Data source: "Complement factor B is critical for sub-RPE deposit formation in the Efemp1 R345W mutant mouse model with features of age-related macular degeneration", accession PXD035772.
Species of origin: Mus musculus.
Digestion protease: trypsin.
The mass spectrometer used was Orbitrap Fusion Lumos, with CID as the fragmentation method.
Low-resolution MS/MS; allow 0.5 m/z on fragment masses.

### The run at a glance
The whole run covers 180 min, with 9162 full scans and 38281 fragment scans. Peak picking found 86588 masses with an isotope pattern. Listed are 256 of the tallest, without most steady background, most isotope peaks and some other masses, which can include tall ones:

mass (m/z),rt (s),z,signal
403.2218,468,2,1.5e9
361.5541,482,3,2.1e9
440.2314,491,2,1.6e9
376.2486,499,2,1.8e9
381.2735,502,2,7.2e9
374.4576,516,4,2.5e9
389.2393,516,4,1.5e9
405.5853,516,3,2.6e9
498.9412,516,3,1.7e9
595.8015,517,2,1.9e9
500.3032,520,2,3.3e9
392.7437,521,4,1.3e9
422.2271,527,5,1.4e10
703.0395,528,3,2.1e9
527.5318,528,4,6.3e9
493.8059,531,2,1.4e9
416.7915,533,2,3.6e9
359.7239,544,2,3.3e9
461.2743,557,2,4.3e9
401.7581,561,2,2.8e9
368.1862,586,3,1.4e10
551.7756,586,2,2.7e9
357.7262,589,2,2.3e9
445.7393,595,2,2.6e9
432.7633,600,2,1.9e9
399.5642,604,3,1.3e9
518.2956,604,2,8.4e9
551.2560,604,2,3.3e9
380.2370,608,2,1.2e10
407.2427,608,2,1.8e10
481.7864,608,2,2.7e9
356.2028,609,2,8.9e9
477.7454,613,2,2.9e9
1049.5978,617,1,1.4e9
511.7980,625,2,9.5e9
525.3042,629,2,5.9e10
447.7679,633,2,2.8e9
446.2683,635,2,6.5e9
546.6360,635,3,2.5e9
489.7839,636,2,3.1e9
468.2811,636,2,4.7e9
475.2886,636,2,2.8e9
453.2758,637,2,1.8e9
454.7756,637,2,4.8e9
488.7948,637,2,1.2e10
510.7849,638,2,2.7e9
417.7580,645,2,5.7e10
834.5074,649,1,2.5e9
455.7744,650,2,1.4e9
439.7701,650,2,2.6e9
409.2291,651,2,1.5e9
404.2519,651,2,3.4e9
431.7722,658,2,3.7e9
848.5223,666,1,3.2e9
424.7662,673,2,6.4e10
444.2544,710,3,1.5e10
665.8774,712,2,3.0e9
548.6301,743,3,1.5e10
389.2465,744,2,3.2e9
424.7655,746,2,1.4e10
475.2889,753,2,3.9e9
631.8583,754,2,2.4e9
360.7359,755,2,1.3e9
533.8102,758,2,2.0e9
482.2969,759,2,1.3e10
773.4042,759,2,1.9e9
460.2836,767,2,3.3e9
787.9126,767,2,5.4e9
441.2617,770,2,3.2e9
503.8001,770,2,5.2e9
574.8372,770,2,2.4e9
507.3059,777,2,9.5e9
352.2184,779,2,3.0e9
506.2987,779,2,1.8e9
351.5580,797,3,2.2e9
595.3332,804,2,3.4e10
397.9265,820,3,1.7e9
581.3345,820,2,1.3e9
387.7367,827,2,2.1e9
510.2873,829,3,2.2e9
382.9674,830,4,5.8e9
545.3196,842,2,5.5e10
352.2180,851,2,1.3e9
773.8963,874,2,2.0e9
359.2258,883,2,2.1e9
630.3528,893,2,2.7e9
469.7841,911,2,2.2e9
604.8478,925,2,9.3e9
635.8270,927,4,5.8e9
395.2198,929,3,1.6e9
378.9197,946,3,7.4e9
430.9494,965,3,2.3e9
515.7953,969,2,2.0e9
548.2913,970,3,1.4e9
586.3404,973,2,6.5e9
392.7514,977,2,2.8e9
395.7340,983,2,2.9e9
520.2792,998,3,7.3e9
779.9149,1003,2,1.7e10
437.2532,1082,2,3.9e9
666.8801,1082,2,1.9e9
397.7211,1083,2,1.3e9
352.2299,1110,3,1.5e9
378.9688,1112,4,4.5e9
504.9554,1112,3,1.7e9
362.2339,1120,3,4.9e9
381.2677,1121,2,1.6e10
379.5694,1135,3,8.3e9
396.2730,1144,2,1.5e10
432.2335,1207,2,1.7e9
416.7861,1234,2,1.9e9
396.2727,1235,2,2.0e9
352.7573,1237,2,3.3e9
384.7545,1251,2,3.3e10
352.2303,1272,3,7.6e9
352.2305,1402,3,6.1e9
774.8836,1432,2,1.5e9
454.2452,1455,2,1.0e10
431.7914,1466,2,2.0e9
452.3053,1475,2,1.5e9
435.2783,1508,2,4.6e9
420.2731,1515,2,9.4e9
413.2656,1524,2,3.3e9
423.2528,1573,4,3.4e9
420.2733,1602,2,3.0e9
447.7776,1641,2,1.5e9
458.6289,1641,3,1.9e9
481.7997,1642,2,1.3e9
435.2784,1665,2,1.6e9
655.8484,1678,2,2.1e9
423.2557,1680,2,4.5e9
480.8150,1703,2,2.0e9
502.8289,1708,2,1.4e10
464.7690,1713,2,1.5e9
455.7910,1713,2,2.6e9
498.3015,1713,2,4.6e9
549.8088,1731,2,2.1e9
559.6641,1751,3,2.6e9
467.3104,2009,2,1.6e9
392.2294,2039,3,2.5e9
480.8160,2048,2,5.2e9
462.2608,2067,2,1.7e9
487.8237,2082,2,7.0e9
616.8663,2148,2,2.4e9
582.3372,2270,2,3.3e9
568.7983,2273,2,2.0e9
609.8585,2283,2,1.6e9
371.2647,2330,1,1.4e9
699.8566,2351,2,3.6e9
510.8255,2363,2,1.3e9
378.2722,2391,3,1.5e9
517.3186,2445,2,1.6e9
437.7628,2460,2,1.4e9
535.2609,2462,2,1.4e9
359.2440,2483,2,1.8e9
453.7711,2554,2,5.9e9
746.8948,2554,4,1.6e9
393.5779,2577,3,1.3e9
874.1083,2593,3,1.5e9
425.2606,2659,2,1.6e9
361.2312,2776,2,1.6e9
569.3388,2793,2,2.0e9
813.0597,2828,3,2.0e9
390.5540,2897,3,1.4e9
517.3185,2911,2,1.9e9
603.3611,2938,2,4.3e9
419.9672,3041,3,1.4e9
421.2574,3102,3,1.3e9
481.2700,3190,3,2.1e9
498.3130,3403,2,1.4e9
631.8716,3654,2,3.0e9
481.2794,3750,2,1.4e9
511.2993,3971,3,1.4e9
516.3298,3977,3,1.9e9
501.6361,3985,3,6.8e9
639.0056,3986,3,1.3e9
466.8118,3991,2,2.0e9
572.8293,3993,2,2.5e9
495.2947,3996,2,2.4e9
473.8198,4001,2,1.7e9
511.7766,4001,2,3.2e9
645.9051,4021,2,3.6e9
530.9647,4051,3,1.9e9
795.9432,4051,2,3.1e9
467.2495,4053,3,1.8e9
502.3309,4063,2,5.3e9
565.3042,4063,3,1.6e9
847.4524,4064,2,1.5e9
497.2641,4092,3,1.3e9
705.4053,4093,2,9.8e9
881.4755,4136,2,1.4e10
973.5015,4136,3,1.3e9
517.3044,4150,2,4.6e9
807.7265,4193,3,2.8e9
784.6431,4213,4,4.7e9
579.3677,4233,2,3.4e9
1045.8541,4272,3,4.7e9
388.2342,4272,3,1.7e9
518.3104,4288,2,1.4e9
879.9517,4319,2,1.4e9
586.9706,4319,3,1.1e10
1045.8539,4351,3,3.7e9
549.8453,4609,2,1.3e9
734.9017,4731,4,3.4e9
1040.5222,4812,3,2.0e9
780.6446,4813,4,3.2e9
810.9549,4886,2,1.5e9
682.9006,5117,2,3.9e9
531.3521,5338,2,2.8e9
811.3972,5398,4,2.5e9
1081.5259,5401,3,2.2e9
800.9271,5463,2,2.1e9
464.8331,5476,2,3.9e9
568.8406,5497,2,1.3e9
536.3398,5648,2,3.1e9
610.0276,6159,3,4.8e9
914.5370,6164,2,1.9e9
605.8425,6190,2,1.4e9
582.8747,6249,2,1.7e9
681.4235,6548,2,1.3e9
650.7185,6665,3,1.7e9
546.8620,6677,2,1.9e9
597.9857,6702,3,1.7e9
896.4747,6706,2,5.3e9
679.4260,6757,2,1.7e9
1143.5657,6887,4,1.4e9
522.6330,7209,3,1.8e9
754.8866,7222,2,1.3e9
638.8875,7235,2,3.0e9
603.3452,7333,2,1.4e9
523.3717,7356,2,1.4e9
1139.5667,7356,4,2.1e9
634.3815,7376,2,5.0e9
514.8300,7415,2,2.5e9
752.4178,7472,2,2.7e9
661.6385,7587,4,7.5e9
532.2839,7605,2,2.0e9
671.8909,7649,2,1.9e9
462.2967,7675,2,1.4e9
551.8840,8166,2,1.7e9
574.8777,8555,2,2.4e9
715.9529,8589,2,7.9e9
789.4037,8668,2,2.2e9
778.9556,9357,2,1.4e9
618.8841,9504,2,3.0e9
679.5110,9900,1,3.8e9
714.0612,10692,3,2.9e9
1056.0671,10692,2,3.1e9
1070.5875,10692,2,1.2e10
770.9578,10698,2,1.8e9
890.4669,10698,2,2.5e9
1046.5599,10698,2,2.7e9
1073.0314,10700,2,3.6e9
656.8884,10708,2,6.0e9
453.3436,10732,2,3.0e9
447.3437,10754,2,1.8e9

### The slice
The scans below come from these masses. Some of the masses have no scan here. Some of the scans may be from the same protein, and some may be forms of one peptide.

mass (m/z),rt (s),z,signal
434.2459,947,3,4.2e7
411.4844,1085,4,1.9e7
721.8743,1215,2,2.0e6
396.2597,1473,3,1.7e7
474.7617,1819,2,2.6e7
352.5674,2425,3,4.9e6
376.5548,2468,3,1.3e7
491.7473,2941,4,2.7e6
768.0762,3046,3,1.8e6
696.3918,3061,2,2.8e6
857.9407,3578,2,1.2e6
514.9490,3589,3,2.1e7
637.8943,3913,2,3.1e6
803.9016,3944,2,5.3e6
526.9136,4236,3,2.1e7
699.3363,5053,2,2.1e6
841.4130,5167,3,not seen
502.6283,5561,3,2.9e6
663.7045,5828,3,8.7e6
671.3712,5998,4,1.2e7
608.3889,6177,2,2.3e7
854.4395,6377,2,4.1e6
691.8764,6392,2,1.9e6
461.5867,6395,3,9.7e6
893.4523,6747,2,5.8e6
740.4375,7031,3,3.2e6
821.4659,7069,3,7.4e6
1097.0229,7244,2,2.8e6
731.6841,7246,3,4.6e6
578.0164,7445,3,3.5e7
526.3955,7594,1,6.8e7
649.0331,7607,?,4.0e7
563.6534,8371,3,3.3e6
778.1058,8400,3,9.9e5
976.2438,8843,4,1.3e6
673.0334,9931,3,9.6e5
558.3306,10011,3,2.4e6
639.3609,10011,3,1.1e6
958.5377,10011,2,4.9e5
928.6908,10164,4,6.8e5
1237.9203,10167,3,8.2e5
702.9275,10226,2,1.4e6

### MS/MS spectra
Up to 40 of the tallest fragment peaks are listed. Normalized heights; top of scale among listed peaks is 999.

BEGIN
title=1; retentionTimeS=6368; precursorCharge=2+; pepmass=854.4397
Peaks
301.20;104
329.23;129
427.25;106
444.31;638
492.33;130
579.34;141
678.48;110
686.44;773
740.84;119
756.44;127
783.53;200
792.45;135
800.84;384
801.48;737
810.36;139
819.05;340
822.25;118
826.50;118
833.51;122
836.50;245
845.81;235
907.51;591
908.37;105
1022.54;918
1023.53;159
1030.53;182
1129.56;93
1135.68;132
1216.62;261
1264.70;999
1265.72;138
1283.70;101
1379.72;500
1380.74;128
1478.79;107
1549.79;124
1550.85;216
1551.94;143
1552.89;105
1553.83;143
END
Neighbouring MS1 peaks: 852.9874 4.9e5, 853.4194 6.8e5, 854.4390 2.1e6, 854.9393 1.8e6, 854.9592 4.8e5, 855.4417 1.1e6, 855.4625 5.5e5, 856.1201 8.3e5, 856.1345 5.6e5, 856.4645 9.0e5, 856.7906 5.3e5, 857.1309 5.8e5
Potential peptides:
1) [+229.1629]-VYSVNDDLEPATR [0.99]
Assignments: 301.20 [a1]; 329.23 [b1 or y3-H2O]; 427.25 [y4-NH3]; 444.31 [y4]; 492.33 [b2]; 579.34 [b3]; 678.48 [b4]; 686.44 [y6]; 783.53 [y7-H2O]; 792.45 [b5]; 801.48 [y7]; 845.81 [p-H2O++]; 907.51 [b6]; 908.37 [b6 iso1]; 1022.54 [b7]; 1023.53 [b7 iso1]; 1030.53 [y9]; 1129.56 [y10]; 1135.68 [b8]; 1216.62 [y11]; 1264.70 [b9]; 1265.72 [b9 iso1]; 1379.72 [y12]; 1380.74 [y12 iso1]

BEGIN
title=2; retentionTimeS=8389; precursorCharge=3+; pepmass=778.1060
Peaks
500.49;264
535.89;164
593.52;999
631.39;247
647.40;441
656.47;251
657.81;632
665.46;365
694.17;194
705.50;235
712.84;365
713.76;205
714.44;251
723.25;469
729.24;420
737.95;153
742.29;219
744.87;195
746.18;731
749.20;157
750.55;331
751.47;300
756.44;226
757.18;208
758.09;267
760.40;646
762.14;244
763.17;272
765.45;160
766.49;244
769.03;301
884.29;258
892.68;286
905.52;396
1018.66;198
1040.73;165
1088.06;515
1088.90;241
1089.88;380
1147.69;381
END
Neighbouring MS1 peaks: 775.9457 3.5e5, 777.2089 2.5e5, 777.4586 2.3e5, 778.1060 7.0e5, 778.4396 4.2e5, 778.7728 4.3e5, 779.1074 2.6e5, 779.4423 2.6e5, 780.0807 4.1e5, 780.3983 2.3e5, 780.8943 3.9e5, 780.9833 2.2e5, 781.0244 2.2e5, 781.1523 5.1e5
Potential peptides:
1) [+229.1629]-K[+229.1629]GQLNADEISLRPAQSF [0.99]
Assignments: 500.49 [b5++]; 535.89 [b6++]; 593.52 [b7++]; 657.81 [b8++]; 694.17 [b15+++]; 705.50 [y6 or b9-H2O++]; 714.44 [b9++]; 723.25 [b16+++]; 758.09 [b10++]; 892.68 [b12++]; 905.52 [y8]; 1018.66 [y9]; 1040.73 [b15++]; 1147.69 [y10]

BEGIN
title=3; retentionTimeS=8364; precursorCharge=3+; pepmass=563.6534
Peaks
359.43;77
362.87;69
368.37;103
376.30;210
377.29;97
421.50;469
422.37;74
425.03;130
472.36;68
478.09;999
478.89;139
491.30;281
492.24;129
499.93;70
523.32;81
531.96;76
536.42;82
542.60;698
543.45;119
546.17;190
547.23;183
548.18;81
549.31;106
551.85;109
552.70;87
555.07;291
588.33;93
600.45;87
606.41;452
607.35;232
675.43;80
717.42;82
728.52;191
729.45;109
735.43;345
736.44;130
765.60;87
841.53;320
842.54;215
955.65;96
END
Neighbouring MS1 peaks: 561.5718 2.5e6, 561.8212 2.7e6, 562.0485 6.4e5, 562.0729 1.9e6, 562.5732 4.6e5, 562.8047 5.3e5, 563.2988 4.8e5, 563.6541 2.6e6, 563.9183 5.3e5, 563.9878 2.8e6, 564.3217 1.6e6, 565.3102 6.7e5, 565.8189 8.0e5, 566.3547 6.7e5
Potential peptides:
1) [+229.1629]-QQLELLEDDK[+229.1629] [0.99]
Assignments: 368.37 [y4++]; 376.30 [y1]; 421.50 [b5++]; 425.03 [y5++]; 472.36 [y6-H2O++]; 478.09 [b6++]; 491.30 [y2]; 542.60 [b7++]; 546.17 [y7++]; 588.33 [y3-H2O]; 606.41 [y3]; 607.35 [y3 iso1]; 717.42 [y4-H2O]; 728.52 [b4]; 729.45 [b4 iso1]; 735.43 [y4]; 736.44 [y4 iso1]; 841.53 [b5]; 842.54 [b5 iso1]

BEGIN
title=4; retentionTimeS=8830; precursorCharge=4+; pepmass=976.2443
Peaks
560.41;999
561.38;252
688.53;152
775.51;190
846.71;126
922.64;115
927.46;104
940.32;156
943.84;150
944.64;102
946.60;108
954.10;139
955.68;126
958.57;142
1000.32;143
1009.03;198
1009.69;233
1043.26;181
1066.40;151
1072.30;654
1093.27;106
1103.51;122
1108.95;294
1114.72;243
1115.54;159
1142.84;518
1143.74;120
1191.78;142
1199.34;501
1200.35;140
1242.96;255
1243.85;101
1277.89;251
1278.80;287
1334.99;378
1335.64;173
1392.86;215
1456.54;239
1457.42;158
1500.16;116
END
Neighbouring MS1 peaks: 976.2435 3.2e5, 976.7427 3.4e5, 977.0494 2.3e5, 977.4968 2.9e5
Potential peptides:
1) [+229.1629]-EMP[+15.9949]GSNIESSPEVEERPAVLSALDQSQSQPSK[+229.1629] via the M+1 peak [0.65]
2) [+229.1629]-EM[+15.9949]PGSNIESSPEVEERPAVLSALDQSQSQPSK[+229.1629] via the M+1 peak [0.10]
3) [+229.1629]-EMPGSNIESSP[+15.9949]EVEERPAVLSALDQSQSQPSK[+229.1629] via the M+1 peak [0.05]
Localization is not certain.
Assignments, assuming the first: 560.41 [y3]; 561.38 [y3 iso1]; 688.53 [y4]; 775.51 [y5]; 946.60 [a7]; 1009.03 [b16++]; 1093.27 [b18++]; 1103.51 [b8]; 1142.84 [b19++]; 1199.34 [b20++]; 1242.96 [b21++]; 1334.99 [b23++]; 1456.54 [b25++]; 1500.16 [b26++]

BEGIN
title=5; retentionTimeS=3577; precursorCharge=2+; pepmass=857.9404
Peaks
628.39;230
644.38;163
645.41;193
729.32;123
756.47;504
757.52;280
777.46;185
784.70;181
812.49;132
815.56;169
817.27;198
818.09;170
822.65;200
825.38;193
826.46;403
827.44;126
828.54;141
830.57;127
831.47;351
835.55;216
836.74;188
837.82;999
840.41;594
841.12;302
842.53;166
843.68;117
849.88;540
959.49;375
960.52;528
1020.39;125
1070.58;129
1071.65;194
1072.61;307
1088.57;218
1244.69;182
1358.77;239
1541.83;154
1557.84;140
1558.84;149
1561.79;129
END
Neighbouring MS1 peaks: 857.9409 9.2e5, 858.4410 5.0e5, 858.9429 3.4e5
Potential peptides:
1) [+229.1629]-QNGVQPSMPTAAER [0.60]
Assignments: 628.39 [b4]; 644.38 [y6]; 756.47 [b5]; 757.52 [b5 iso1]; 825.38 [a6]; 835.55 [b6-H2O]; 849.88 [p-NH3++]; 959.49 [y9]; 1070.58 [y10-NH3]; 1071.65 [b8]

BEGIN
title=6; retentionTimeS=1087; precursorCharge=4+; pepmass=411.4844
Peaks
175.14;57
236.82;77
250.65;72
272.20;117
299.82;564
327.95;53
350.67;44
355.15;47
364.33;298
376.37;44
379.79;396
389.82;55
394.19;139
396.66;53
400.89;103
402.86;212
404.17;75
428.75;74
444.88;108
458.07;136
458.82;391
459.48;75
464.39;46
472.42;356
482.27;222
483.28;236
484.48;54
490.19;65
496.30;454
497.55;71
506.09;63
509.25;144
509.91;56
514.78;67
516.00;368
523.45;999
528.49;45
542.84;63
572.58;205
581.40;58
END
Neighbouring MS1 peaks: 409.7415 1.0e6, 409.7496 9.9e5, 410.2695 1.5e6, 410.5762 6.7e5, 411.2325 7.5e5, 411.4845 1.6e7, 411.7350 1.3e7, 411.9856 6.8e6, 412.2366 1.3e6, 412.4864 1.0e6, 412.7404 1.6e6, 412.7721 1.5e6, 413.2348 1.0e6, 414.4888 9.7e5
Potential peptides:
1) [+229.1629]-RNLSSEEVARPR [0.99]
Assignments: 175.14 [y1]; 272.20 [y2]; 299.82 [y5++]; 364.33 [y6++]; 394.19 [b5++]; 428.75 [y7++]; 458.07 [b10+++]; 458.82 [b6++]; 472.42 [y8++ or a2]; 482.27 [b2-H2O or y4-NH3]; 483.28 [b2-NH3]; 484.48 [b2-NH3 iso1]; 516.00 [y9++]; 523.45 [b7++]; 572.58 [y10++]

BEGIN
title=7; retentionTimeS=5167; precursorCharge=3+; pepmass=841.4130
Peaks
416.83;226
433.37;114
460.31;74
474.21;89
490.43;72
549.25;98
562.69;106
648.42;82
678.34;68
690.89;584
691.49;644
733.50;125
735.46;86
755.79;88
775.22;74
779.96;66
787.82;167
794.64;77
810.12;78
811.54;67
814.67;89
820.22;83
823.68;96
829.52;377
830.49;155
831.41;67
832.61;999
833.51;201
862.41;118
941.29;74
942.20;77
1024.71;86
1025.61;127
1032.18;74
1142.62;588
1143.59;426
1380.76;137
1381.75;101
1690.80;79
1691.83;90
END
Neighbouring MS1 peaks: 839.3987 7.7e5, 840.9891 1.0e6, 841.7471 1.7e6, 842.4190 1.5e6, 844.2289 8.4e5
Potential peptides:
1) [+229.1629]-ETPGSQPSEPC[+57.0215]SGFPSSQGK[+229.1629] [0.99]
Assignments: 416.83 [y6++]; 433.37 [y2]; 460.31 [b2]; 490.43 [y7++]; 562.69 [y9++]; 648.42 [y4]; 690.89 [y11++]; 735.46 [y5]; 755.79 [y12++]; 811.54 [b6-H2O]; 829.52 [b6]; 830.49 [b6 iso1]; 832.61 [y6]; 833.51 [y6 iso1]; 1032.18 [y18++]; 1142.62 [b9]; 1143.59 [b9 iso1]; 1380.76 [y11]; 1381.75 [y11 iso1]; 1690.80 [b14]; 1691.83 [b14 iso1]

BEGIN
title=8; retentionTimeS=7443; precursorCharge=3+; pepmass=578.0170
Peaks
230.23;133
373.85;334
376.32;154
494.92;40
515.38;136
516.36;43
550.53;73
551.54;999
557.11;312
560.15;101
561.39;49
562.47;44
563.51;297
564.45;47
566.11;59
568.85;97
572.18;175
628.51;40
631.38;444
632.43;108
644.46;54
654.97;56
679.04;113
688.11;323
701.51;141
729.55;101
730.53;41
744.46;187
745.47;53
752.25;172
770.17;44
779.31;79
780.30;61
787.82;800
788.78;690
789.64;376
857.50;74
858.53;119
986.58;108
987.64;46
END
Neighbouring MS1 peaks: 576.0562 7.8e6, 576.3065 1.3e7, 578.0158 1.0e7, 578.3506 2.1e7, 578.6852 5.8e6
Potential peptides:
1) [+229.1629]-TNADIIETLRK[+229.1629] [0.99]
Assignments: 373.85 [y4++]; 376.32 [y1]; 494.92 [y6++]; 515.38 [y2-NH3]; 516.36 [b3]; 551.54 [y7++]; 572.18 [p-H2O+++]; 628.51 [y3-NH3]; 631.38 [b4]; 632.43 [b4 iso1]; 644.46 [y9++]; 679.04 [b10++]; 701.51 [y10++]; 729.55 [y4-NH3]; 730.53 [y4-NH3 iso1]; 744.46 [b5]; 745.47 [b5 iso1]; 857.50 [b6]; 858.53 [y5-NH3]; 986.58 [b7]; 987.64 [b7 iso1]

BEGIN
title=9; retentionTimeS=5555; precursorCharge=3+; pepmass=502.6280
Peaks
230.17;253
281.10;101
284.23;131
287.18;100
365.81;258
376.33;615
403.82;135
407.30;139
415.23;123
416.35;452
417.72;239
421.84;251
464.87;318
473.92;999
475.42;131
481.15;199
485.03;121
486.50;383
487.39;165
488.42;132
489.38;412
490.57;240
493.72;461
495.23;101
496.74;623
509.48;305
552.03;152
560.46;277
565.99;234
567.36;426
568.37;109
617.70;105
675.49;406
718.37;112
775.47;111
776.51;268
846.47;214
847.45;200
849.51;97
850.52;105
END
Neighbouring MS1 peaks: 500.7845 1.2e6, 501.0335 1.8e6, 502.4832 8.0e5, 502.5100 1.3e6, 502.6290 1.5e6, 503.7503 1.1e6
Potential peptides:
1) [+229.1629]-LSHYTDAIK[+229.1629] [0.99]
Assignments: 284.23 [b3++]; 365.81 [b4++]; 376.33 [y1]; 407.30 [b5-H2O++]; 416.35 [b5++]; 464.87 [b6-H2O++]; 473.92 [b6++]; 489.38 [y2]; 496.74 [p-H2O+++]; 509.48 [b7++]; 560.46 [y3]; 565.99 [b8++]; 567.36 [b3]; 568.37 [b3 iso1]; 675.49 [y4]; 776.51 [y5]

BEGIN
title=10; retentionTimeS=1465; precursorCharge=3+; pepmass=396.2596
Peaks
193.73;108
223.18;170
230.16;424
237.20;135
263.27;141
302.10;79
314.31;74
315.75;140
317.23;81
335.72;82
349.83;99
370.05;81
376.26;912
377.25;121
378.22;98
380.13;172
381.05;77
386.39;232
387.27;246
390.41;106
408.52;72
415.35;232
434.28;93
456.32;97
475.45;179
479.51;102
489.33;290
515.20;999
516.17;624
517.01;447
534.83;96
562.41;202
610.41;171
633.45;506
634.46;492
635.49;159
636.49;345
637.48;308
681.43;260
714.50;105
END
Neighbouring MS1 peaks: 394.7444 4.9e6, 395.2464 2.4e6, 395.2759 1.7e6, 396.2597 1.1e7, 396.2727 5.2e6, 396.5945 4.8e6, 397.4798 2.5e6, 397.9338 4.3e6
Potential peptides:
1) [+229.1629]-RSPGAIK[+229.1629] [0.98]
Assignments: 193.73 [b1++]; 237.20 [b2++]; 314.31 [b4++]; 349.83 [b5++]; 376.26 [y1]; 377.25 [y1 iso1]; 386.39 [b1]; 390.41 [p-H2O+++]; 456.32 [b2-NH3]; 489.33 [y2]; 714.50 [y5]

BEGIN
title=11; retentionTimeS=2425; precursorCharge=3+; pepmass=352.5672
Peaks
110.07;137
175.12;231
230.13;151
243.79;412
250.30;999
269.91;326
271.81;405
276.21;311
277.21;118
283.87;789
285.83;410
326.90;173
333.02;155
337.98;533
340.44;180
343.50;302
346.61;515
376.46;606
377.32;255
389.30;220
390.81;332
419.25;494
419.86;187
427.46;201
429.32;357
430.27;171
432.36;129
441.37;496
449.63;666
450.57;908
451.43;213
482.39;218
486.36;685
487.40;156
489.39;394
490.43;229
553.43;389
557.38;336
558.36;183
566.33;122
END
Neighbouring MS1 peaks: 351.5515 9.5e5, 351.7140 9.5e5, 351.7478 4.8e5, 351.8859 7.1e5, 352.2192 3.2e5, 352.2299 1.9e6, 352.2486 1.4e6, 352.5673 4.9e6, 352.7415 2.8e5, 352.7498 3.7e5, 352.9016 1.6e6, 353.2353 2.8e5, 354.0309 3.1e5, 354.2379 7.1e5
Potential peptides:
1) [+229.1629]-IRAPITR [0.99]
Assignments: 175.12 [y1]; 243.79 [y4++]; 250.30 [b2++]; 276.21 [y2]; 285.83 [b3++]; 346.61 [p-H2O+++]; 389.30 [y3]; 390.81 [b5++]; 432.36 [b6-H2O++]; 441.37 [b6++]; 482.39 [b2-NH3]; 486.36 [y4]; 487.40 [y4 iso1]; 557.38 [y5]

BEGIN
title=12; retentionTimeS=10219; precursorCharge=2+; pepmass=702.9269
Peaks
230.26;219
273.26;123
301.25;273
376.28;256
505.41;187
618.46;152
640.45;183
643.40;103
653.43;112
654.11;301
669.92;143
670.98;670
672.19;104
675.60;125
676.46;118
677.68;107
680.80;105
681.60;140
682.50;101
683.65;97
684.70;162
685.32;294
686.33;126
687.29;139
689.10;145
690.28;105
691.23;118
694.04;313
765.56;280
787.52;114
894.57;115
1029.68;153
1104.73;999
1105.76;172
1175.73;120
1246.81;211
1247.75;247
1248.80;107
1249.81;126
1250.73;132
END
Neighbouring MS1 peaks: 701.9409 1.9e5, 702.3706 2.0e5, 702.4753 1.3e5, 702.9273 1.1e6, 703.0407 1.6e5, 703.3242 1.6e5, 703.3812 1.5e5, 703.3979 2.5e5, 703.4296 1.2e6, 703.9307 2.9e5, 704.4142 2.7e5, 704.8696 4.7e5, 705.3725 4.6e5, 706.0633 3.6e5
Potential peptides:
1) [+229.1629]-APLEFIEK[+229.1629] [0.99]
Assignments: 273.26 [a1]; 301.25 [b1]; 376.28 [y1]; 505.41 [y2]; 618.46 [y3]; 640.45 [b4]; 694.04 [p-H2O++]; 765.56 [y4]; 787.52 [b5]; 894.57 [y5]; 1029.68 [b7]; 1104.73 [y7]; 1105.76 [y7 iso1]

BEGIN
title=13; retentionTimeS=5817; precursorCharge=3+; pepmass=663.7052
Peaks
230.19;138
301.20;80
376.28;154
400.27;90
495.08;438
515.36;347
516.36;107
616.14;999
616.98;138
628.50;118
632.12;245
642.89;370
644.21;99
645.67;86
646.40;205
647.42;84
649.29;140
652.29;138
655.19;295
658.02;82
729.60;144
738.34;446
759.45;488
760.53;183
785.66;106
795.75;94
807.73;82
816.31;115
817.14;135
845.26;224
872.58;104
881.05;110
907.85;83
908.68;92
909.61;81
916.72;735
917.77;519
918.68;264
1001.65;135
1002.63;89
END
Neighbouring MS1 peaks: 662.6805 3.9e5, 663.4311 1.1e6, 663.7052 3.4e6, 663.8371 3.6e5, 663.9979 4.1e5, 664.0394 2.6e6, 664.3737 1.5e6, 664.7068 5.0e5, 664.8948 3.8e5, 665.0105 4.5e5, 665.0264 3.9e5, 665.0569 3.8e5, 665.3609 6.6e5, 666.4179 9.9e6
Potential peptides:
1) [+229.1629]-AVDEDLENQTLRK[+229.1629] [0.99]
Assignments: 301.20 [b1]; 376.28 [y1]; 400.27 [b2]; 495.08 [y6++]; 515.36 [b3]; 516.36 [b3 iso1]; 616.14 [y8++]; 628.50 [y3-NH3]; 644.21 [b4]; 645.67 [y3]; 658.02 [p-H2O+++]; 738.34 [y10++]; 759.45 [b5]; 760.53 [b5 iso1]; 795.75 [y11++]; 807.73 [b12++]; 845.26 [y12++]; 872.58 [b6]; 1001.65 [b7]; 1002.63 [b7 iso1]

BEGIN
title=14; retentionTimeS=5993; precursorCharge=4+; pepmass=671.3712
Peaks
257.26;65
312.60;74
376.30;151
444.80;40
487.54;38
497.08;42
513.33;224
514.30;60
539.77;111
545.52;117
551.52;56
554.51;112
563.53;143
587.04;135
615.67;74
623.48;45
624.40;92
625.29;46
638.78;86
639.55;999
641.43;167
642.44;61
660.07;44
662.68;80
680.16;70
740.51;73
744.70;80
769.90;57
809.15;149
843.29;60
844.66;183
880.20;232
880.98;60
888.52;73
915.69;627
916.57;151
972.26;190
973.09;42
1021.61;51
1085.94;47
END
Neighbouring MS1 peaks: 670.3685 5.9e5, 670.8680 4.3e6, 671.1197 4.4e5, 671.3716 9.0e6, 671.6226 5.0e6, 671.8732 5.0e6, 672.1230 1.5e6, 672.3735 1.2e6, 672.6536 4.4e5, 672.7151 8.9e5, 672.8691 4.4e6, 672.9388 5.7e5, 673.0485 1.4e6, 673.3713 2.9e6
Potential peptides:
1) [+229.1629]-K[+229.1629]EEQQQEEEAAALVQHK[+229.1629] [0.99]
Assignments: 257.26 [y2++]; 376.30 [y1]; 487.54 [b4++]; 513.33 [y2]; 514.30 [y2 iso1]; 551.52 [b5++]; 623.48 [y3-H2O]; 624.40 [y3-NH3]; 625.29 [y3-NH3 iso1]; 641.43 [y3]; 642.44 [y3 iso1]; 662.68 [y10++]; 740.51 [y4]; 744.70 [b8++]; 809.15 [b9++]; 844.66 [b10++]; 880.20 [b11++]; 915.69 [b12++]; 972.26 [b13++]; 1021.61 [b14++]

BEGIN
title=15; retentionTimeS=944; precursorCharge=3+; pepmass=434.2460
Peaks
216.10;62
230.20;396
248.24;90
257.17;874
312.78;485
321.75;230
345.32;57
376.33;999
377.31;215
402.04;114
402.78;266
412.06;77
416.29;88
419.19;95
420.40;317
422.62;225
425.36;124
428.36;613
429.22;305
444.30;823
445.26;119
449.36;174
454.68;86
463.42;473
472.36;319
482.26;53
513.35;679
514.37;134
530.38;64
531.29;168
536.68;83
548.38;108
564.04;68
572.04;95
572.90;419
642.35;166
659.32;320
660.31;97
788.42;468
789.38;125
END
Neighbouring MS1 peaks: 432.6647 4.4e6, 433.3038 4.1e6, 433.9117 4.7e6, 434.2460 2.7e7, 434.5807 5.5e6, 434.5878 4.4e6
Potential peptides:
1) [+229.1629]-VDSQEHK[+229.1629] [0.98]
Assignments: 376.33 [y1]; 377.31 [y1 iso1]; 416.29 [a2]; 428.36 [p-H2O+++]; 444.30 [b2]; 445.26 [b2 iso1]; 463.42 [b6++]; 513.35 [y2]; 514.37 [y2 iso1]; 531.29 [b3]; 642.35 [y3]; 659.32 [b4]; 660.31 [b4 iso1]; 788.42 [b5]; 789.38 [b5 iso1]

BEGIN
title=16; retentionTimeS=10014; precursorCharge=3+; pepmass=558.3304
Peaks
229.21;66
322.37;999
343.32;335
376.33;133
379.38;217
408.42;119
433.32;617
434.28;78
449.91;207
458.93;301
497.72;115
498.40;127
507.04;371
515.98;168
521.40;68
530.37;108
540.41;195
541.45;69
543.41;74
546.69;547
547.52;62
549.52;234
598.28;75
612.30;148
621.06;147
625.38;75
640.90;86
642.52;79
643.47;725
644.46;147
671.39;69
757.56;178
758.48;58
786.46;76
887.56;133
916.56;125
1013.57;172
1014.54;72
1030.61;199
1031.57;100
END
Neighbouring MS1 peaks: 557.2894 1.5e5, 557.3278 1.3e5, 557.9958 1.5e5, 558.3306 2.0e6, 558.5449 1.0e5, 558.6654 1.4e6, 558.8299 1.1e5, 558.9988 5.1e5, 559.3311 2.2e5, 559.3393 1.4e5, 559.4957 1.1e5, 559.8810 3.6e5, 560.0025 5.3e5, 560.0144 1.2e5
Potential peptides: unknown

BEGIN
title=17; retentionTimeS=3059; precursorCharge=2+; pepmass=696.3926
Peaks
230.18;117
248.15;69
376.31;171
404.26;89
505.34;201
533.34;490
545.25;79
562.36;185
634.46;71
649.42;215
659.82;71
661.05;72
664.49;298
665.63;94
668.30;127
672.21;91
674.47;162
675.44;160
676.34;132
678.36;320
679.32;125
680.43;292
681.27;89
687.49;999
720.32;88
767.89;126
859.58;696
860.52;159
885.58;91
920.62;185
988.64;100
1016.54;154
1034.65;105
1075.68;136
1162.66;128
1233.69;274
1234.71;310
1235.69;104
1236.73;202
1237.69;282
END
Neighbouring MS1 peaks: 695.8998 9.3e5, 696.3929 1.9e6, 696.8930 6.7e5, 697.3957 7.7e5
Potential peptides:
1) [+229.1629]-SSEPLSGEK[+229.1629] [0.99]
Assignments: 376.31 [y1 or a2]; 404.26 [b2]; 505.34 [y2 or a3]; 533.34 [b3]; 545.25 [y3-NH3]; 562.36 [y3]; 649.42 [y4]; 687.49 [p-H2O++]; 859.58 [y6]; 860.52 [y6 iso1]; 988.64 [y7]; 1016.54 [b8]; 1075.68 [y8]

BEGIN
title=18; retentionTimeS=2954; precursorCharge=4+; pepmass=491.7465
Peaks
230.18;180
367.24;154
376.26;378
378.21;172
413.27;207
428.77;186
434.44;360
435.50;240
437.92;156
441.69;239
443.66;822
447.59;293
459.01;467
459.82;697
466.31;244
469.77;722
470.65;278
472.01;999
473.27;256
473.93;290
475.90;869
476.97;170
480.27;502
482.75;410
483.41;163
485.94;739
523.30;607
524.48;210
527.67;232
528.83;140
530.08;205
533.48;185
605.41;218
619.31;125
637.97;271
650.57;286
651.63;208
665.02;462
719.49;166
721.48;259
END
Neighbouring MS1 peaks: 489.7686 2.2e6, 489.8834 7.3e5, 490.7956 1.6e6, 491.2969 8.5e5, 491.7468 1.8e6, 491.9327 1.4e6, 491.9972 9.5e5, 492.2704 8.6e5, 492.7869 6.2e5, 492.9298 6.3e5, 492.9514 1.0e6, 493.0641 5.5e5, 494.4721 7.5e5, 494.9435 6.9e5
Potential peptides:
1) [+229.1629]-HC[+57.0215]YNIHNC[+57.0215]IM[+15.9949]K[+229.1629] [0.95]
Assignments: 367.24 [b1]; 376.26 [y1]; 443.66 [b8+++]; 459.01 [b5++]; 480.27 [y9+++]; 523.30 [y2]; 533.48 [y10+++]; 637.97 [y8++]; 665.02 [b8++]; 719.49 [y9++]; 721.48 [b9++]

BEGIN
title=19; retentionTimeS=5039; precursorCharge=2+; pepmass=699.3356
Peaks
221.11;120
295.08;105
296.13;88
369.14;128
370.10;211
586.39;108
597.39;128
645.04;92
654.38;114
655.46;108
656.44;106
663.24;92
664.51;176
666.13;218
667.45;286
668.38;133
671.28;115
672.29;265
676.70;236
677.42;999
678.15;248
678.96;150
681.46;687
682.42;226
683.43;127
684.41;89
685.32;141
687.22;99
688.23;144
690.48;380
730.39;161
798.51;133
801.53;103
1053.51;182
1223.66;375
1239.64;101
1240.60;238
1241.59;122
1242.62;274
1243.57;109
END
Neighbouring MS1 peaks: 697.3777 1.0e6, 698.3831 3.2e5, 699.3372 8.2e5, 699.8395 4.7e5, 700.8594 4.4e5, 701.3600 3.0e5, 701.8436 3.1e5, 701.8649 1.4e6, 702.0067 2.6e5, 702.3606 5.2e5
Potential peptides:
1) [+229.1629]-DSGIQAC[+57.0215]FDR [0.90]
Assignments: 597.39 [y4]; 668.38 [y5]; 690.48 [p-H2O++]; 730.39 [b5]; 801.53 [b6]; 1053.51 [y9]; 1223.66 [b9]

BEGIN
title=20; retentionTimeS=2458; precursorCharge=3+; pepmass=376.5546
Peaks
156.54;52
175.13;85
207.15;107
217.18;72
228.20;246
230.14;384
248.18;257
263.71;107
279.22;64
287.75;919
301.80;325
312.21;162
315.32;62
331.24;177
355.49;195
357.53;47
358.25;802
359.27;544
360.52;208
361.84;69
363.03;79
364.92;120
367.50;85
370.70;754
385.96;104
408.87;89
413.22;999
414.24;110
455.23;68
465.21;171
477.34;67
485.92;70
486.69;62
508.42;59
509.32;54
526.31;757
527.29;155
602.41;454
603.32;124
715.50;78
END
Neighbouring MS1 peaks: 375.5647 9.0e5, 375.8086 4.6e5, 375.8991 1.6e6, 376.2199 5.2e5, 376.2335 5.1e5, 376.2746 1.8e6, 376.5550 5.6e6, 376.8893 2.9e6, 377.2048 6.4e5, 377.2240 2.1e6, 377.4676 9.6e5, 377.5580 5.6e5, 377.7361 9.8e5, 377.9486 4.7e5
Potential peptides:
1) [+229.1629]-QPFLTHR [0.99]
Assignments: 156.54 [y2++]; 175.13 [y1]; 207.15 [y3++]; 228.20 [b2++]; 263.71 [y4++]; 301.80 [b3++]; 312.21 [y2]; 358.25 [b1 or b4++]; 370.70 [p-H2O+++]; 385.96 [y6++]; 408.87 [b5++]; 413.22 [y3]; 414.24 [y3 iso1]; 455.23 [b2]; 477.34 [b6++]; 526.31 [y4]; 527.29 [y4 iso1]; 602.41 [b3]; 603.32 [b3 iso1]; 715.50 [b4]

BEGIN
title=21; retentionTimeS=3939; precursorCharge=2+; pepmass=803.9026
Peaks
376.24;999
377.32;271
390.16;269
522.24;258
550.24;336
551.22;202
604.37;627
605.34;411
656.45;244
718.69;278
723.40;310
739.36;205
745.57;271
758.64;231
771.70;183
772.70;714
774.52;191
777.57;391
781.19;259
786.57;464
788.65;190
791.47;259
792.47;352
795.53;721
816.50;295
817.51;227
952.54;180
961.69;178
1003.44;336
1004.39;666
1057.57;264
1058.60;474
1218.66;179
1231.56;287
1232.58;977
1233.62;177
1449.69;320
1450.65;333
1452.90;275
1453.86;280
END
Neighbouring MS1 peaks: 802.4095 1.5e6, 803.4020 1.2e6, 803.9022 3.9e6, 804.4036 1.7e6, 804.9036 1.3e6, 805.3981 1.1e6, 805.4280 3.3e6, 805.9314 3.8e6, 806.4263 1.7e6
Potential peptides:
1) [+229.1629]-C[+57.0215]C[+57.0215]PGSPDIDK[+229.1629] [0.99]
Assignments: 376.24 [y1]; 377.32 [y1 iso1]; 390.16 [b1]; 522.24 [a2]; 550.24 [b2]; 604.37 [y3]; 791.47 [b5]; 816.50 [y5]; 1003.44 [b7]; 1057.57 [y8]; 1231.56 [b9]

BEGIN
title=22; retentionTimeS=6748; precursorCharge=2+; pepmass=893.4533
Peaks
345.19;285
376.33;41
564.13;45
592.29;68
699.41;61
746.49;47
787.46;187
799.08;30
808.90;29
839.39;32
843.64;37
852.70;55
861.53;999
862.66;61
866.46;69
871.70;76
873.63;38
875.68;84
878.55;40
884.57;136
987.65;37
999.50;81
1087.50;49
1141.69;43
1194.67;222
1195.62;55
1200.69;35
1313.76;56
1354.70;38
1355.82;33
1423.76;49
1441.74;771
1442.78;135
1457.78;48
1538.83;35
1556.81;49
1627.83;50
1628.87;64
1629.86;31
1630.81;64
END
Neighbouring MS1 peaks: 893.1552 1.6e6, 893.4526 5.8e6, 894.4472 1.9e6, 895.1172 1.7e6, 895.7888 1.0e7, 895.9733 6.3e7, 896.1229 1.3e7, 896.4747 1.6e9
Potential peptides:
1) [+229.1629]-N[+0.9840]SC[+57.0215]PPTAELLGSPGR [0.99]
Assignments: 345.19 [b1]; 592.29 [b3]; 699.41 [y7]; 884.57 [p-H2O++]; 1087.50 [b8]; 1194.67 [y12]; 1195.62 [y12 iso1]; 1200.69 [b9]; 1313.76 [b10]; 1354.70 [y13]; 1355.82 [y13 iso1]; 1423.76 [y14-H2O]; 1441.74 [y14]; 1442.78 [y14 iso1]; 1457.78 [b12]

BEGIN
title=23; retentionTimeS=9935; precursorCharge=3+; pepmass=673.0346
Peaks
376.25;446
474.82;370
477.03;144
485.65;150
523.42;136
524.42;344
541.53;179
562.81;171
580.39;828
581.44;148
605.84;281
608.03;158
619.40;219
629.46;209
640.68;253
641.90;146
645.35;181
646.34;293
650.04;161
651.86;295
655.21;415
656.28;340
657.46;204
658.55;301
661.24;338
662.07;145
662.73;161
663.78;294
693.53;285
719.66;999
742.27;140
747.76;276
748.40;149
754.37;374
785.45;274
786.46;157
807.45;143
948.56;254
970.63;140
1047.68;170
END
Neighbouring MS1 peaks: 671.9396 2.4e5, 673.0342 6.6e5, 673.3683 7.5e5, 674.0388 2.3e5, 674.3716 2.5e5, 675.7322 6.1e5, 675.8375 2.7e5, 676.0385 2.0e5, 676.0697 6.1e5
Potential peptides:
1) [+229.1629]-NDNLVYVYNLGM[+15.9949]K[+229.1629] [0.99]
Assignments: 376.25 [y1]; 474.82 [b6++]; 523.42 [y2]; 524.42 [b7++]; 580.39 [y3]; 581.44 [y3 iso1]; 605.84 [b8++]; 693.53 [y4]; 719.66 [b10++]; 785.45 [b5]; 786.46 [b5 iso1]; 807.45 [y5]; 948.56 [b6]; 970.63 [y6]; 1047.68 [b7]

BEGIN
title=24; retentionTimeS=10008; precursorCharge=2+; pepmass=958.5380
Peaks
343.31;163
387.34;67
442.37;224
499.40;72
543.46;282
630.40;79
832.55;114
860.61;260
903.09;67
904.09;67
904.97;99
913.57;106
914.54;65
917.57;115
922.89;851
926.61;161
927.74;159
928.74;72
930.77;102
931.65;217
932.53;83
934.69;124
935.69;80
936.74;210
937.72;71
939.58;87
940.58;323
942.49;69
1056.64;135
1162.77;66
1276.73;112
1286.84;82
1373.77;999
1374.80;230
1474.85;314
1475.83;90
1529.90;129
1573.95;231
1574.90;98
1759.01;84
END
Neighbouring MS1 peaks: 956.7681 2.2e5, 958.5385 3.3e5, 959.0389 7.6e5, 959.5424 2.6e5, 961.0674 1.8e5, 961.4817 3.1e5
Potential peptides:
1) [+229.1629]-LVTPGYVPTEQDVLR [0.99]
Assignments: 343.31 [b1]; 387.34 [y3]; 442.37 [b2]; 543.46 [b3]; 630.40 [y5]; 832.55 [a6]; 860.61 [b6 or y7]; 931.65 [a7]; 939.58 [y8-H2O]; 940.58 [y8-NH3]; 1056.64 [y9]; 1276.73 [y11]; 1286.84 [b10]; 1373.77 [y12]; 1374.80 [y12 iso1]; 1474.85 [y13]; 1475.83 [y13 iso1]; 1529.90 [b12]; 1573.95 [y14]; 1574.90 [y14 iso1]

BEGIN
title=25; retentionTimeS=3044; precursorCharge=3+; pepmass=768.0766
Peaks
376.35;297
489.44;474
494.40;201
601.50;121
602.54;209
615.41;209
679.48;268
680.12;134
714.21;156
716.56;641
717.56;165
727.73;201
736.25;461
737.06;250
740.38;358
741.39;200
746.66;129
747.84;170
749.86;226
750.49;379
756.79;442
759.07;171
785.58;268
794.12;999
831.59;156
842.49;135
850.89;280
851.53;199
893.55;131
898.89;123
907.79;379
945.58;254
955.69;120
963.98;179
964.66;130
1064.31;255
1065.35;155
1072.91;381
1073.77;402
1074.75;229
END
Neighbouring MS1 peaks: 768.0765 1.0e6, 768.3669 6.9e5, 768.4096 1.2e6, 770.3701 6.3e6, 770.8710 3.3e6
Potential peptides:
1) [+229.1629]-QRENTENQQNDNLLK[+229.1629] [0.99]
Assignments: 376.35 [y1]; 489.44 [y2]; 494.40 [b6++]; 601.50 [y8++]; 602.54 [y3]; 615.41 [a3 or b8++]; 679.48 [b9++]; 716.56 [y4]; 717.56 [y4 iso1]; 736.25 [b10++]; 794.12 [b11++]; 831.59 [y5]; 850.89 [b12++]; 907.79 [b13++]; 945.58 [y6]; 963.98 [b14++ or y14-H2O++]; 1073.77 [y7]; 1074.75 [y7 iso1]

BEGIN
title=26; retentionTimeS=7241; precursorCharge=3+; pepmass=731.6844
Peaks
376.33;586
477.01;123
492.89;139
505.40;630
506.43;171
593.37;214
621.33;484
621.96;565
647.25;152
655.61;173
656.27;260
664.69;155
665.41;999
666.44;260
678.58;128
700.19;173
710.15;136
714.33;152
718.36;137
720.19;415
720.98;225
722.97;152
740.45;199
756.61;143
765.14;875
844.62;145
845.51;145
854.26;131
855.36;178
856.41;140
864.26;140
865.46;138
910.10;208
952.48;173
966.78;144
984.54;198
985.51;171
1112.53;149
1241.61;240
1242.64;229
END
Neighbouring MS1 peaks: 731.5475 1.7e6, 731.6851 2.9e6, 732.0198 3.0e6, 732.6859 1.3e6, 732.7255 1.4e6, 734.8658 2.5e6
Potential peptides:
1) [+229.1629]-SLYFDEQESEAC[+57.0215]EK[+229.1629] [0.99]
Assignments: 376.33 [y1]; 477.01 [y6++]; 492.89 [b6++]; 505.40 [y2]; 506.43 [y2 iso1]; 593.37 [b3]; 621.33 [b8++]; 664.69 [b9++]; 665.41 [y3]; 666.44 [y3 iso1]; 718.36 [y4-H2O or y10-H2O++]; 740.45 [b4]; 765.14 [b11++]; 855.36 [b5]; 865.46 [y5]; 952.48 [y6]; 984.54 [b6]; 1112.53 [b7]; 1241.61 [b8]; 1242.64 [b8 iso1]

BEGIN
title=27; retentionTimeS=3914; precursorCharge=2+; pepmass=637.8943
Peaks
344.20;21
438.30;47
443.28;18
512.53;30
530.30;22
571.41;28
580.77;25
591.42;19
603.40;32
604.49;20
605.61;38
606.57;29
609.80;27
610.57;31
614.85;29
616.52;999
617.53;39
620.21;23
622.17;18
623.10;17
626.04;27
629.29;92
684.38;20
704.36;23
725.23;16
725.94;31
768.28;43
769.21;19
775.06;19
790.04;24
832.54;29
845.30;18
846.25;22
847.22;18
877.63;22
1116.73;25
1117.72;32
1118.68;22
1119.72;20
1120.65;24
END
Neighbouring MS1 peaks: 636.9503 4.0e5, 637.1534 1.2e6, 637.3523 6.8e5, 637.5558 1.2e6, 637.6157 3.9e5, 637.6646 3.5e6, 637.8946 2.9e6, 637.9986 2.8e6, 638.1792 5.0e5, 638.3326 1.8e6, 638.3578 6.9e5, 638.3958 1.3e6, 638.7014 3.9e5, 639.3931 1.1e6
Potential peptides:
1) [+229.1629]-NVQLNTK[+229.1629] [0.90]
Assignments: 344.20 [b1]; 571.41 [b3]; 591.42 [y3]; 704.36 [y4]; 832.54 [y5]

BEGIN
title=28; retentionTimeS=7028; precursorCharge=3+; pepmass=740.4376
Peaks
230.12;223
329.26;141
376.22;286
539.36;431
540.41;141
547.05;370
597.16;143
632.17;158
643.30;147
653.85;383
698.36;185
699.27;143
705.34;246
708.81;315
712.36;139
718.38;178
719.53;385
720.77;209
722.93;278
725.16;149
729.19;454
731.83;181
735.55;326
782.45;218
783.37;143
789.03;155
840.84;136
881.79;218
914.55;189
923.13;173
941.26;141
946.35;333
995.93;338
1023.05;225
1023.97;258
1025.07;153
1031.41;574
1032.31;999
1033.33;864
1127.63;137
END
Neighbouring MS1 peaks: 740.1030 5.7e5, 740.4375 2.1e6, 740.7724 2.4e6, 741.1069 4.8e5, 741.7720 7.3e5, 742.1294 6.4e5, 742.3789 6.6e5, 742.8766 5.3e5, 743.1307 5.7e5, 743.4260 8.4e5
Potential peptides:
1) [+229.1629]-VENGDGINVK[+229.1629]PVYK[+229.1629] [0.50]
2) [+229.1629]-VENGDGLNVK[+229.1629]PVYK[+229.1629] [0.50]
Mass alone cannot separate the I and L versions.
Assignments, assuming the first: 329.26 [b1]; 376.22 [y1]; 539.36 [y2]; 540.41 [y2 iso1]; 547.05 [y5++]; 653.85 [y7++]; 718.38 [y4-NH3]; 735.55 [y4]; 782.45 [b11-H2O++]; 840.84 [b12++]; 881.79 [y12++]; 914.55 [b7]; 946.35 [y13++]; 1127.63 [b9]

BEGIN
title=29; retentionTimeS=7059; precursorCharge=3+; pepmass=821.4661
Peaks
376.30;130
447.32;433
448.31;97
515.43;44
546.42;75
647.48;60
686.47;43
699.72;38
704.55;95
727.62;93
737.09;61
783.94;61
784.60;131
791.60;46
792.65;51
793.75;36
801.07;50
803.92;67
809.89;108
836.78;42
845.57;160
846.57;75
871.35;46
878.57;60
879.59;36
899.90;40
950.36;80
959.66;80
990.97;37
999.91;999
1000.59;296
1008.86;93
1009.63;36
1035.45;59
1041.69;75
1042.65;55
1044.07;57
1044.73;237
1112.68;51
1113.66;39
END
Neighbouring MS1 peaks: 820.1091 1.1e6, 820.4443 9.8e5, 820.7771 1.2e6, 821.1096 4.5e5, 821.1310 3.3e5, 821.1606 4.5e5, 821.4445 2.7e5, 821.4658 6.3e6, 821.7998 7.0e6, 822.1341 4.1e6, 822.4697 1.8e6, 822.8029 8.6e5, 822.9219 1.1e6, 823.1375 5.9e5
Potential peptides:
1) [+229.1629]-SVVQTTPVAGSQSLSSGTVAK[+229.1629] [0.99]
Assignments: 376.30 [y1]; 447.32 [y2]; 448.31 [y2 iso1]; 515.43 [b3]; 546.42 [y3]; 686.47 [y5-H2O]; 704.55 [y5]; 727.62 [b13-H2O++]; 783.94 [b14-H2O++]; 791.60 [y6]; 809.89 [y15++]; 845.57 [b6]; 846.57 [b6 iso1]; 878.57 [y7]; 879.59 [y7 iso1]; 999.91 [b19-H2O++]; 1008.86 [b19++]; 1041.69 [b8]; 1042.65 [b8 iso1]; 1044.07 [b20++]; 1112.68 [b9]; 1113.66 [b9 iso1]

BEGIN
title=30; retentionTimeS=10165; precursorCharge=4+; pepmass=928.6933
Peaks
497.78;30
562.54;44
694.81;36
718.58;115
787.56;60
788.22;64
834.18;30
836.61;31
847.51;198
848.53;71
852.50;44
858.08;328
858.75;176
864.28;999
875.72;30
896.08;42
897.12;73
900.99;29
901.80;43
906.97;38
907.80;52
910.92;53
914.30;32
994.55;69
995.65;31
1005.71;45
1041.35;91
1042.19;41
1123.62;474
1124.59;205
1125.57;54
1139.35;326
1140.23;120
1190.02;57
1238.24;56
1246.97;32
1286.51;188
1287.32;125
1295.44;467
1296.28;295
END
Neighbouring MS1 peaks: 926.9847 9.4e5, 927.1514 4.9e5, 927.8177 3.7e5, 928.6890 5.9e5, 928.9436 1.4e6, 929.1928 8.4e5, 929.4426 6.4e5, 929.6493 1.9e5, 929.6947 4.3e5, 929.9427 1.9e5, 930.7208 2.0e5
Potential peptides:
1) [+229.1629]-DANSTEFEPNTPVPLVIDM[+15.9949]PEHNPGDLGGTM[+15.9949]R [0.90]
Assignments: 718.58 [b5 or b11++]; 847.51 [b6]; 848.53 [b6 iso1]; 858.08 [y24-H2O+++]; 994.55 [b7]; 995.65 [b7 iso1]; 1041.35 [y19++]; 1123.62 [b8]; 1124.59 [b8 iso1]; 1139.35 [y21++]; 1246.97 [y23++]; 1286.51 [y24-H2O++ or y24-NH3++]; 1295.44 [y24++]

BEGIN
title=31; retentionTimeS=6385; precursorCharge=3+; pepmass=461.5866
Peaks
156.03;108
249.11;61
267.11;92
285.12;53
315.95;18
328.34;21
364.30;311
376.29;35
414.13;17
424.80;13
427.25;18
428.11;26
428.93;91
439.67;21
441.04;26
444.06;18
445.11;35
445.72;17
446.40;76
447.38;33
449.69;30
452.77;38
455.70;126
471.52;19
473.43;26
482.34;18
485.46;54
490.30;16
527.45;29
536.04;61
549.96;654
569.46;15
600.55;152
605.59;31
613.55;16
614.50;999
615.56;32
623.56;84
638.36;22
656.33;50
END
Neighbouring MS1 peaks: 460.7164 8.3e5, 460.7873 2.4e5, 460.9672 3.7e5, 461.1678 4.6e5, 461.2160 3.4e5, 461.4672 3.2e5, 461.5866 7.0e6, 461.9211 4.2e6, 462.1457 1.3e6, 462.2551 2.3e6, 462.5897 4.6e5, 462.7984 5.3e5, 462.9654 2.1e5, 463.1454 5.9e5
Potential peptides:
1) [+229.1629]-RILDEIEEH [0.99]
Assignments: 156.03 [y1]; 267.11 [y2-H2O]; 285.12 [y2]; 364.30 [b4++]; 428.93 [b5++]; 455.70 [p-H2O+++]; 485.46 [b6++]; 527.45 [y4]; 549.96 [b7++]; 614.50 [b8++]; 656.33 [y5]

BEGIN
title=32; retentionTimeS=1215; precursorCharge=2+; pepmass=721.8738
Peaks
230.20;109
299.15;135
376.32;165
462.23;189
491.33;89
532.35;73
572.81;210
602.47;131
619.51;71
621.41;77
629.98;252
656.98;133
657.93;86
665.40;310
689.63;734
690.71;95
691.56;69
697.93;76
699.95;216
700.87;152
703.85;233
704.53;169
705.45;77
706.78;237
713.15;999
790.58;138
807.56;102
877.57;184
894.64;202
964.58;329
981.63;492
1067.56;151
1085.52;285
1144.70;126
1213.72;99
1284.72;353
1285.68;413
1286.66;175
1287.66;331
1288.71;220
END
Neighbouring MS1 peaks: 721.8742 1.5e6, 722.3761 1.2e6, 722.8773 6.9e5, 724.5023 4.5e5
Potential peptides:
1) [+42.0106]-AANYSSTSSRK[+229.1629] [0.99]
Assignments: 299.15 [b3]; 376.32 [y1]; 462.23 [b4]; 491.33 [y7++]; 572.81 [y8++]; 602.47 [y3-NH3]; 619.51 [y3]; 629.98 [y9++]; 665.40 [y10++]; 713.15 [p-H2O++]; 790.58 [y5-NH3]; 807.56 [y5]; 877.57 [y6-NH3]; 894.64 [y6]; 964.58 [y7-NH3]; 981.63 [y7]; 1067.56 [b10]; 1144.70 [y8]

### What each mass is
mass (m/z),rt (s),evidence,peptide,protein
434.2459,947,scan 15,[+229.1629]-VDSQEHK[+229.1629],Crybb2
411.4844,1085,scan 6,[+229.1629]-RNLSSEEVARPR,Sgip1
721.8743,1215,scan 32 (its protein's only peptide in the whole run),[+42.0106]-AANYSSTSSRK[+229.1629],Tmem43 (rests on one peptide)
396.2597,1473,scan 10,[+229.1629]-RSPGAIK[+229.1629],Sgip1
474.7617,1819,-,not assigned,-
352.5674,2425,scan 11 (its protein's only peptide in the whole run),[+229.1629]-IRAPITR,Nup210 (rests on one peptide)
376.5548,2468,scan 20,[+229.1629]-QPFLTHR,Lama4
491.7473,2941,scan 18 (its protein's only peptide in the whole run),[+229.1629]-HC[+57.0215]YNIHNC[+57.0215]IM[+15.9949]K[+229.1629],Cfp (rests on one peptide)
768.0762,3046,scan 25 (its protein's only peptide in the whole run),[+229.1629]-QRENTENQQNDNLLK[+229.1629],Fam83b (rests on one peptide)
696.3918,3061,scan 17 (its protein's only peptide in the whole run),[+229.1629]-SSEPLSGEK[+229.1629],Bap1 (rests on one peptide)
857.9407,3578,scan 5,[+229.1629]-QNGVQPSMPTAAER (uncertain),"Chchd7, if the peptide is right"
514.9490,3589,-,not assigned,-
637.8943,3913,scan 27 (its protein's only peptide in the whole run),[+229.1629]-NVQLNTK[+229.1629],Hltf (rests on one peptide)
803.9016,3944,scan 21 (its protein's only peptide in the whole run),[+229.1629]-C[+57.0215]C[+57.0215]PGSPDIDK[+229.1629],Esrp1 (rests on one peptide)
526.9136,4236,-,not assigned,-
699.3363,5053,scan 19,[+229.1629]-DSGIQAC[+57.0215]FDR,Gnat1
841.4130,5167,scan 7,[+229.1629]-ETPGSQPSEPC[+57.0215]SGFPSSQGK[+229.1629],Map4
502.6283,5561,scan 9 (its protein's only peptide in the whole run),[+229.1629]-LSHYTDAIK[+229.1629],Sgtb (rests on one peptide)
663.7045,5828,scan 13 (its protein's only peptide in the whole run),[+229.1629]-AVDEDLENQTLRK[+229.1629],Kifap3 (rests on one peptide)
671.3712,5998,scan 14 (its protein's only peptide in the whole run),[+229.1629]-K[+229.1629]EEQQQEEEAAALVQHK[+229.1629],Wdr91 (rests on one peptide)
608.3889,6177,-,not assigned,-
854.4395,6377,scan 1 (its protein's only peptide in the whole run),[+229.1629]-VYSVNDDLEPATR,Expressed sequence AI182371 (A2AS37) (rests on one peptide)
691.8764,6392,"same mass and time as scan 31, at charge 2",[+229.1629]-RILDEIEEH,Septin2
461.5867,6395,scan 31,[+229.1629]-RILDEIEEH,Septin2
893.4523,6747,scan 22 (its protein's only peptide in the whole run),[+229.1629]-N[+0.9840]SC[+57.0215]PPTAELLGSPGR,Gpx3 (rests on one peptide)
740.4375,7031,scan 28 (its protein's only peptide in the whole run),[+229.1629]-VENGDGINVK[+229.1629]PVYK[+229.1629] (I or L uncertain),Cfh (rests on one peptide)
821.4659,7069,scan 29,[+229.1629]-SVVQTTPVAGSQSLSSGTVAK[+229.1629],Srrm2
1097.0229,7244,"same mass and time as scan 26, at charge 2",[+229.1629]-SLYFDEQESEAC[+57.0215]EK[+229.1629],Usp4
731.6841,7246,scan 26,[+229.1629]-SLYFDEQESEAC[+57.0215]EK[+229.1629],Usp4
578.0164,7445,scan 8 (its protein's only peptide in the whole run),[+229.1629]-TNADIIETLRK[+229.1629],Mef2d (rests on one peptide)
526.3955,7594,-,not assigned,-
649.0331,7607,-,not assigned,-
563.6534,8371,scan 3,[+229.1629]-QQLELLEDDK[+229.1629],Shtn1
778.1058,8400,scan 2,[+229.1629]-K[+229.1629]GQLNADEISLRPAQSF,Eif4g2
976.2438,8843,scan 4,[+229.1629]-EMP[+15.9949]GSNIESSPEVEERPAVLSALDQSQSQPSK[+229.1629] via the M+1 peak (site uncertain),Srrm2
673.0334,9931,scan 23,[+229.1629]-NDNLVYVYNLGM[+15.9949]K[+229.1629],Lama4
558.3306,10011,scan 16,not assigned,-
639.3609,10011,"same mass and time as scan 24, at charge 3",[+229.1629]-LVTPGYVPTEQDVLR,Gnat1
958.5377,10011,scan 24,[+229.1629]-LVTPGYVPTEQDVLR,Gnat1
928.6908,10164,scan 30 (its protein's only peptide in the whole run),[+229.1629]-DANSTEFEPNTPVPLVIDM[+15.9949]PEHNPGDLGGTM[+15.9949]R,Ctps2 (rests on one peptide)
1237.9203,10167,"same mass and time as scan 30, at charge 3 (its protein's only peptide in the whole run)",[+229.1629]-DANSTEFEPNTPVPLVIDM[+15.9949]PEHNPGDLGGTM[+15.9949]R,Ctps2 (rests on one peptide)
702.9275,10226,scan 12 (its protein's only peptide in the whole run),[+229.1629]-APLEFIEK[+229.1629],Cyp39a1 (rests on one peptide)

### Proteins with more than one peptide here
- Scans 4 and 29: 2 peptides of Serine/arginine repetitive matrix protein 2 (Srrm2, Q8BTI8). These scans cover residues 1221-1252 and 2416-2436 of its 2703 residues.
- Scans 6 and 10: 2 peptides of SH3-containing GRB2-like protein 3-interacting protein 1 (Sgip1, Q8VD37). These scans cover residues 159-177 of its 806 residues.
- Scans 19 and 24: 2 peptides of Guanine nucleotide-binding protein G(t) subunit alpha-1 (Gnat1, P20612). These scans cover residues 129-138 and 158-172 of its 350 residues.
- Scans 20 and 23: 2 peptides of Laminin subunit alpha-4 (Lama4, P97927). These scans cover residues 427-433 and 896-908 of its 1816 residues.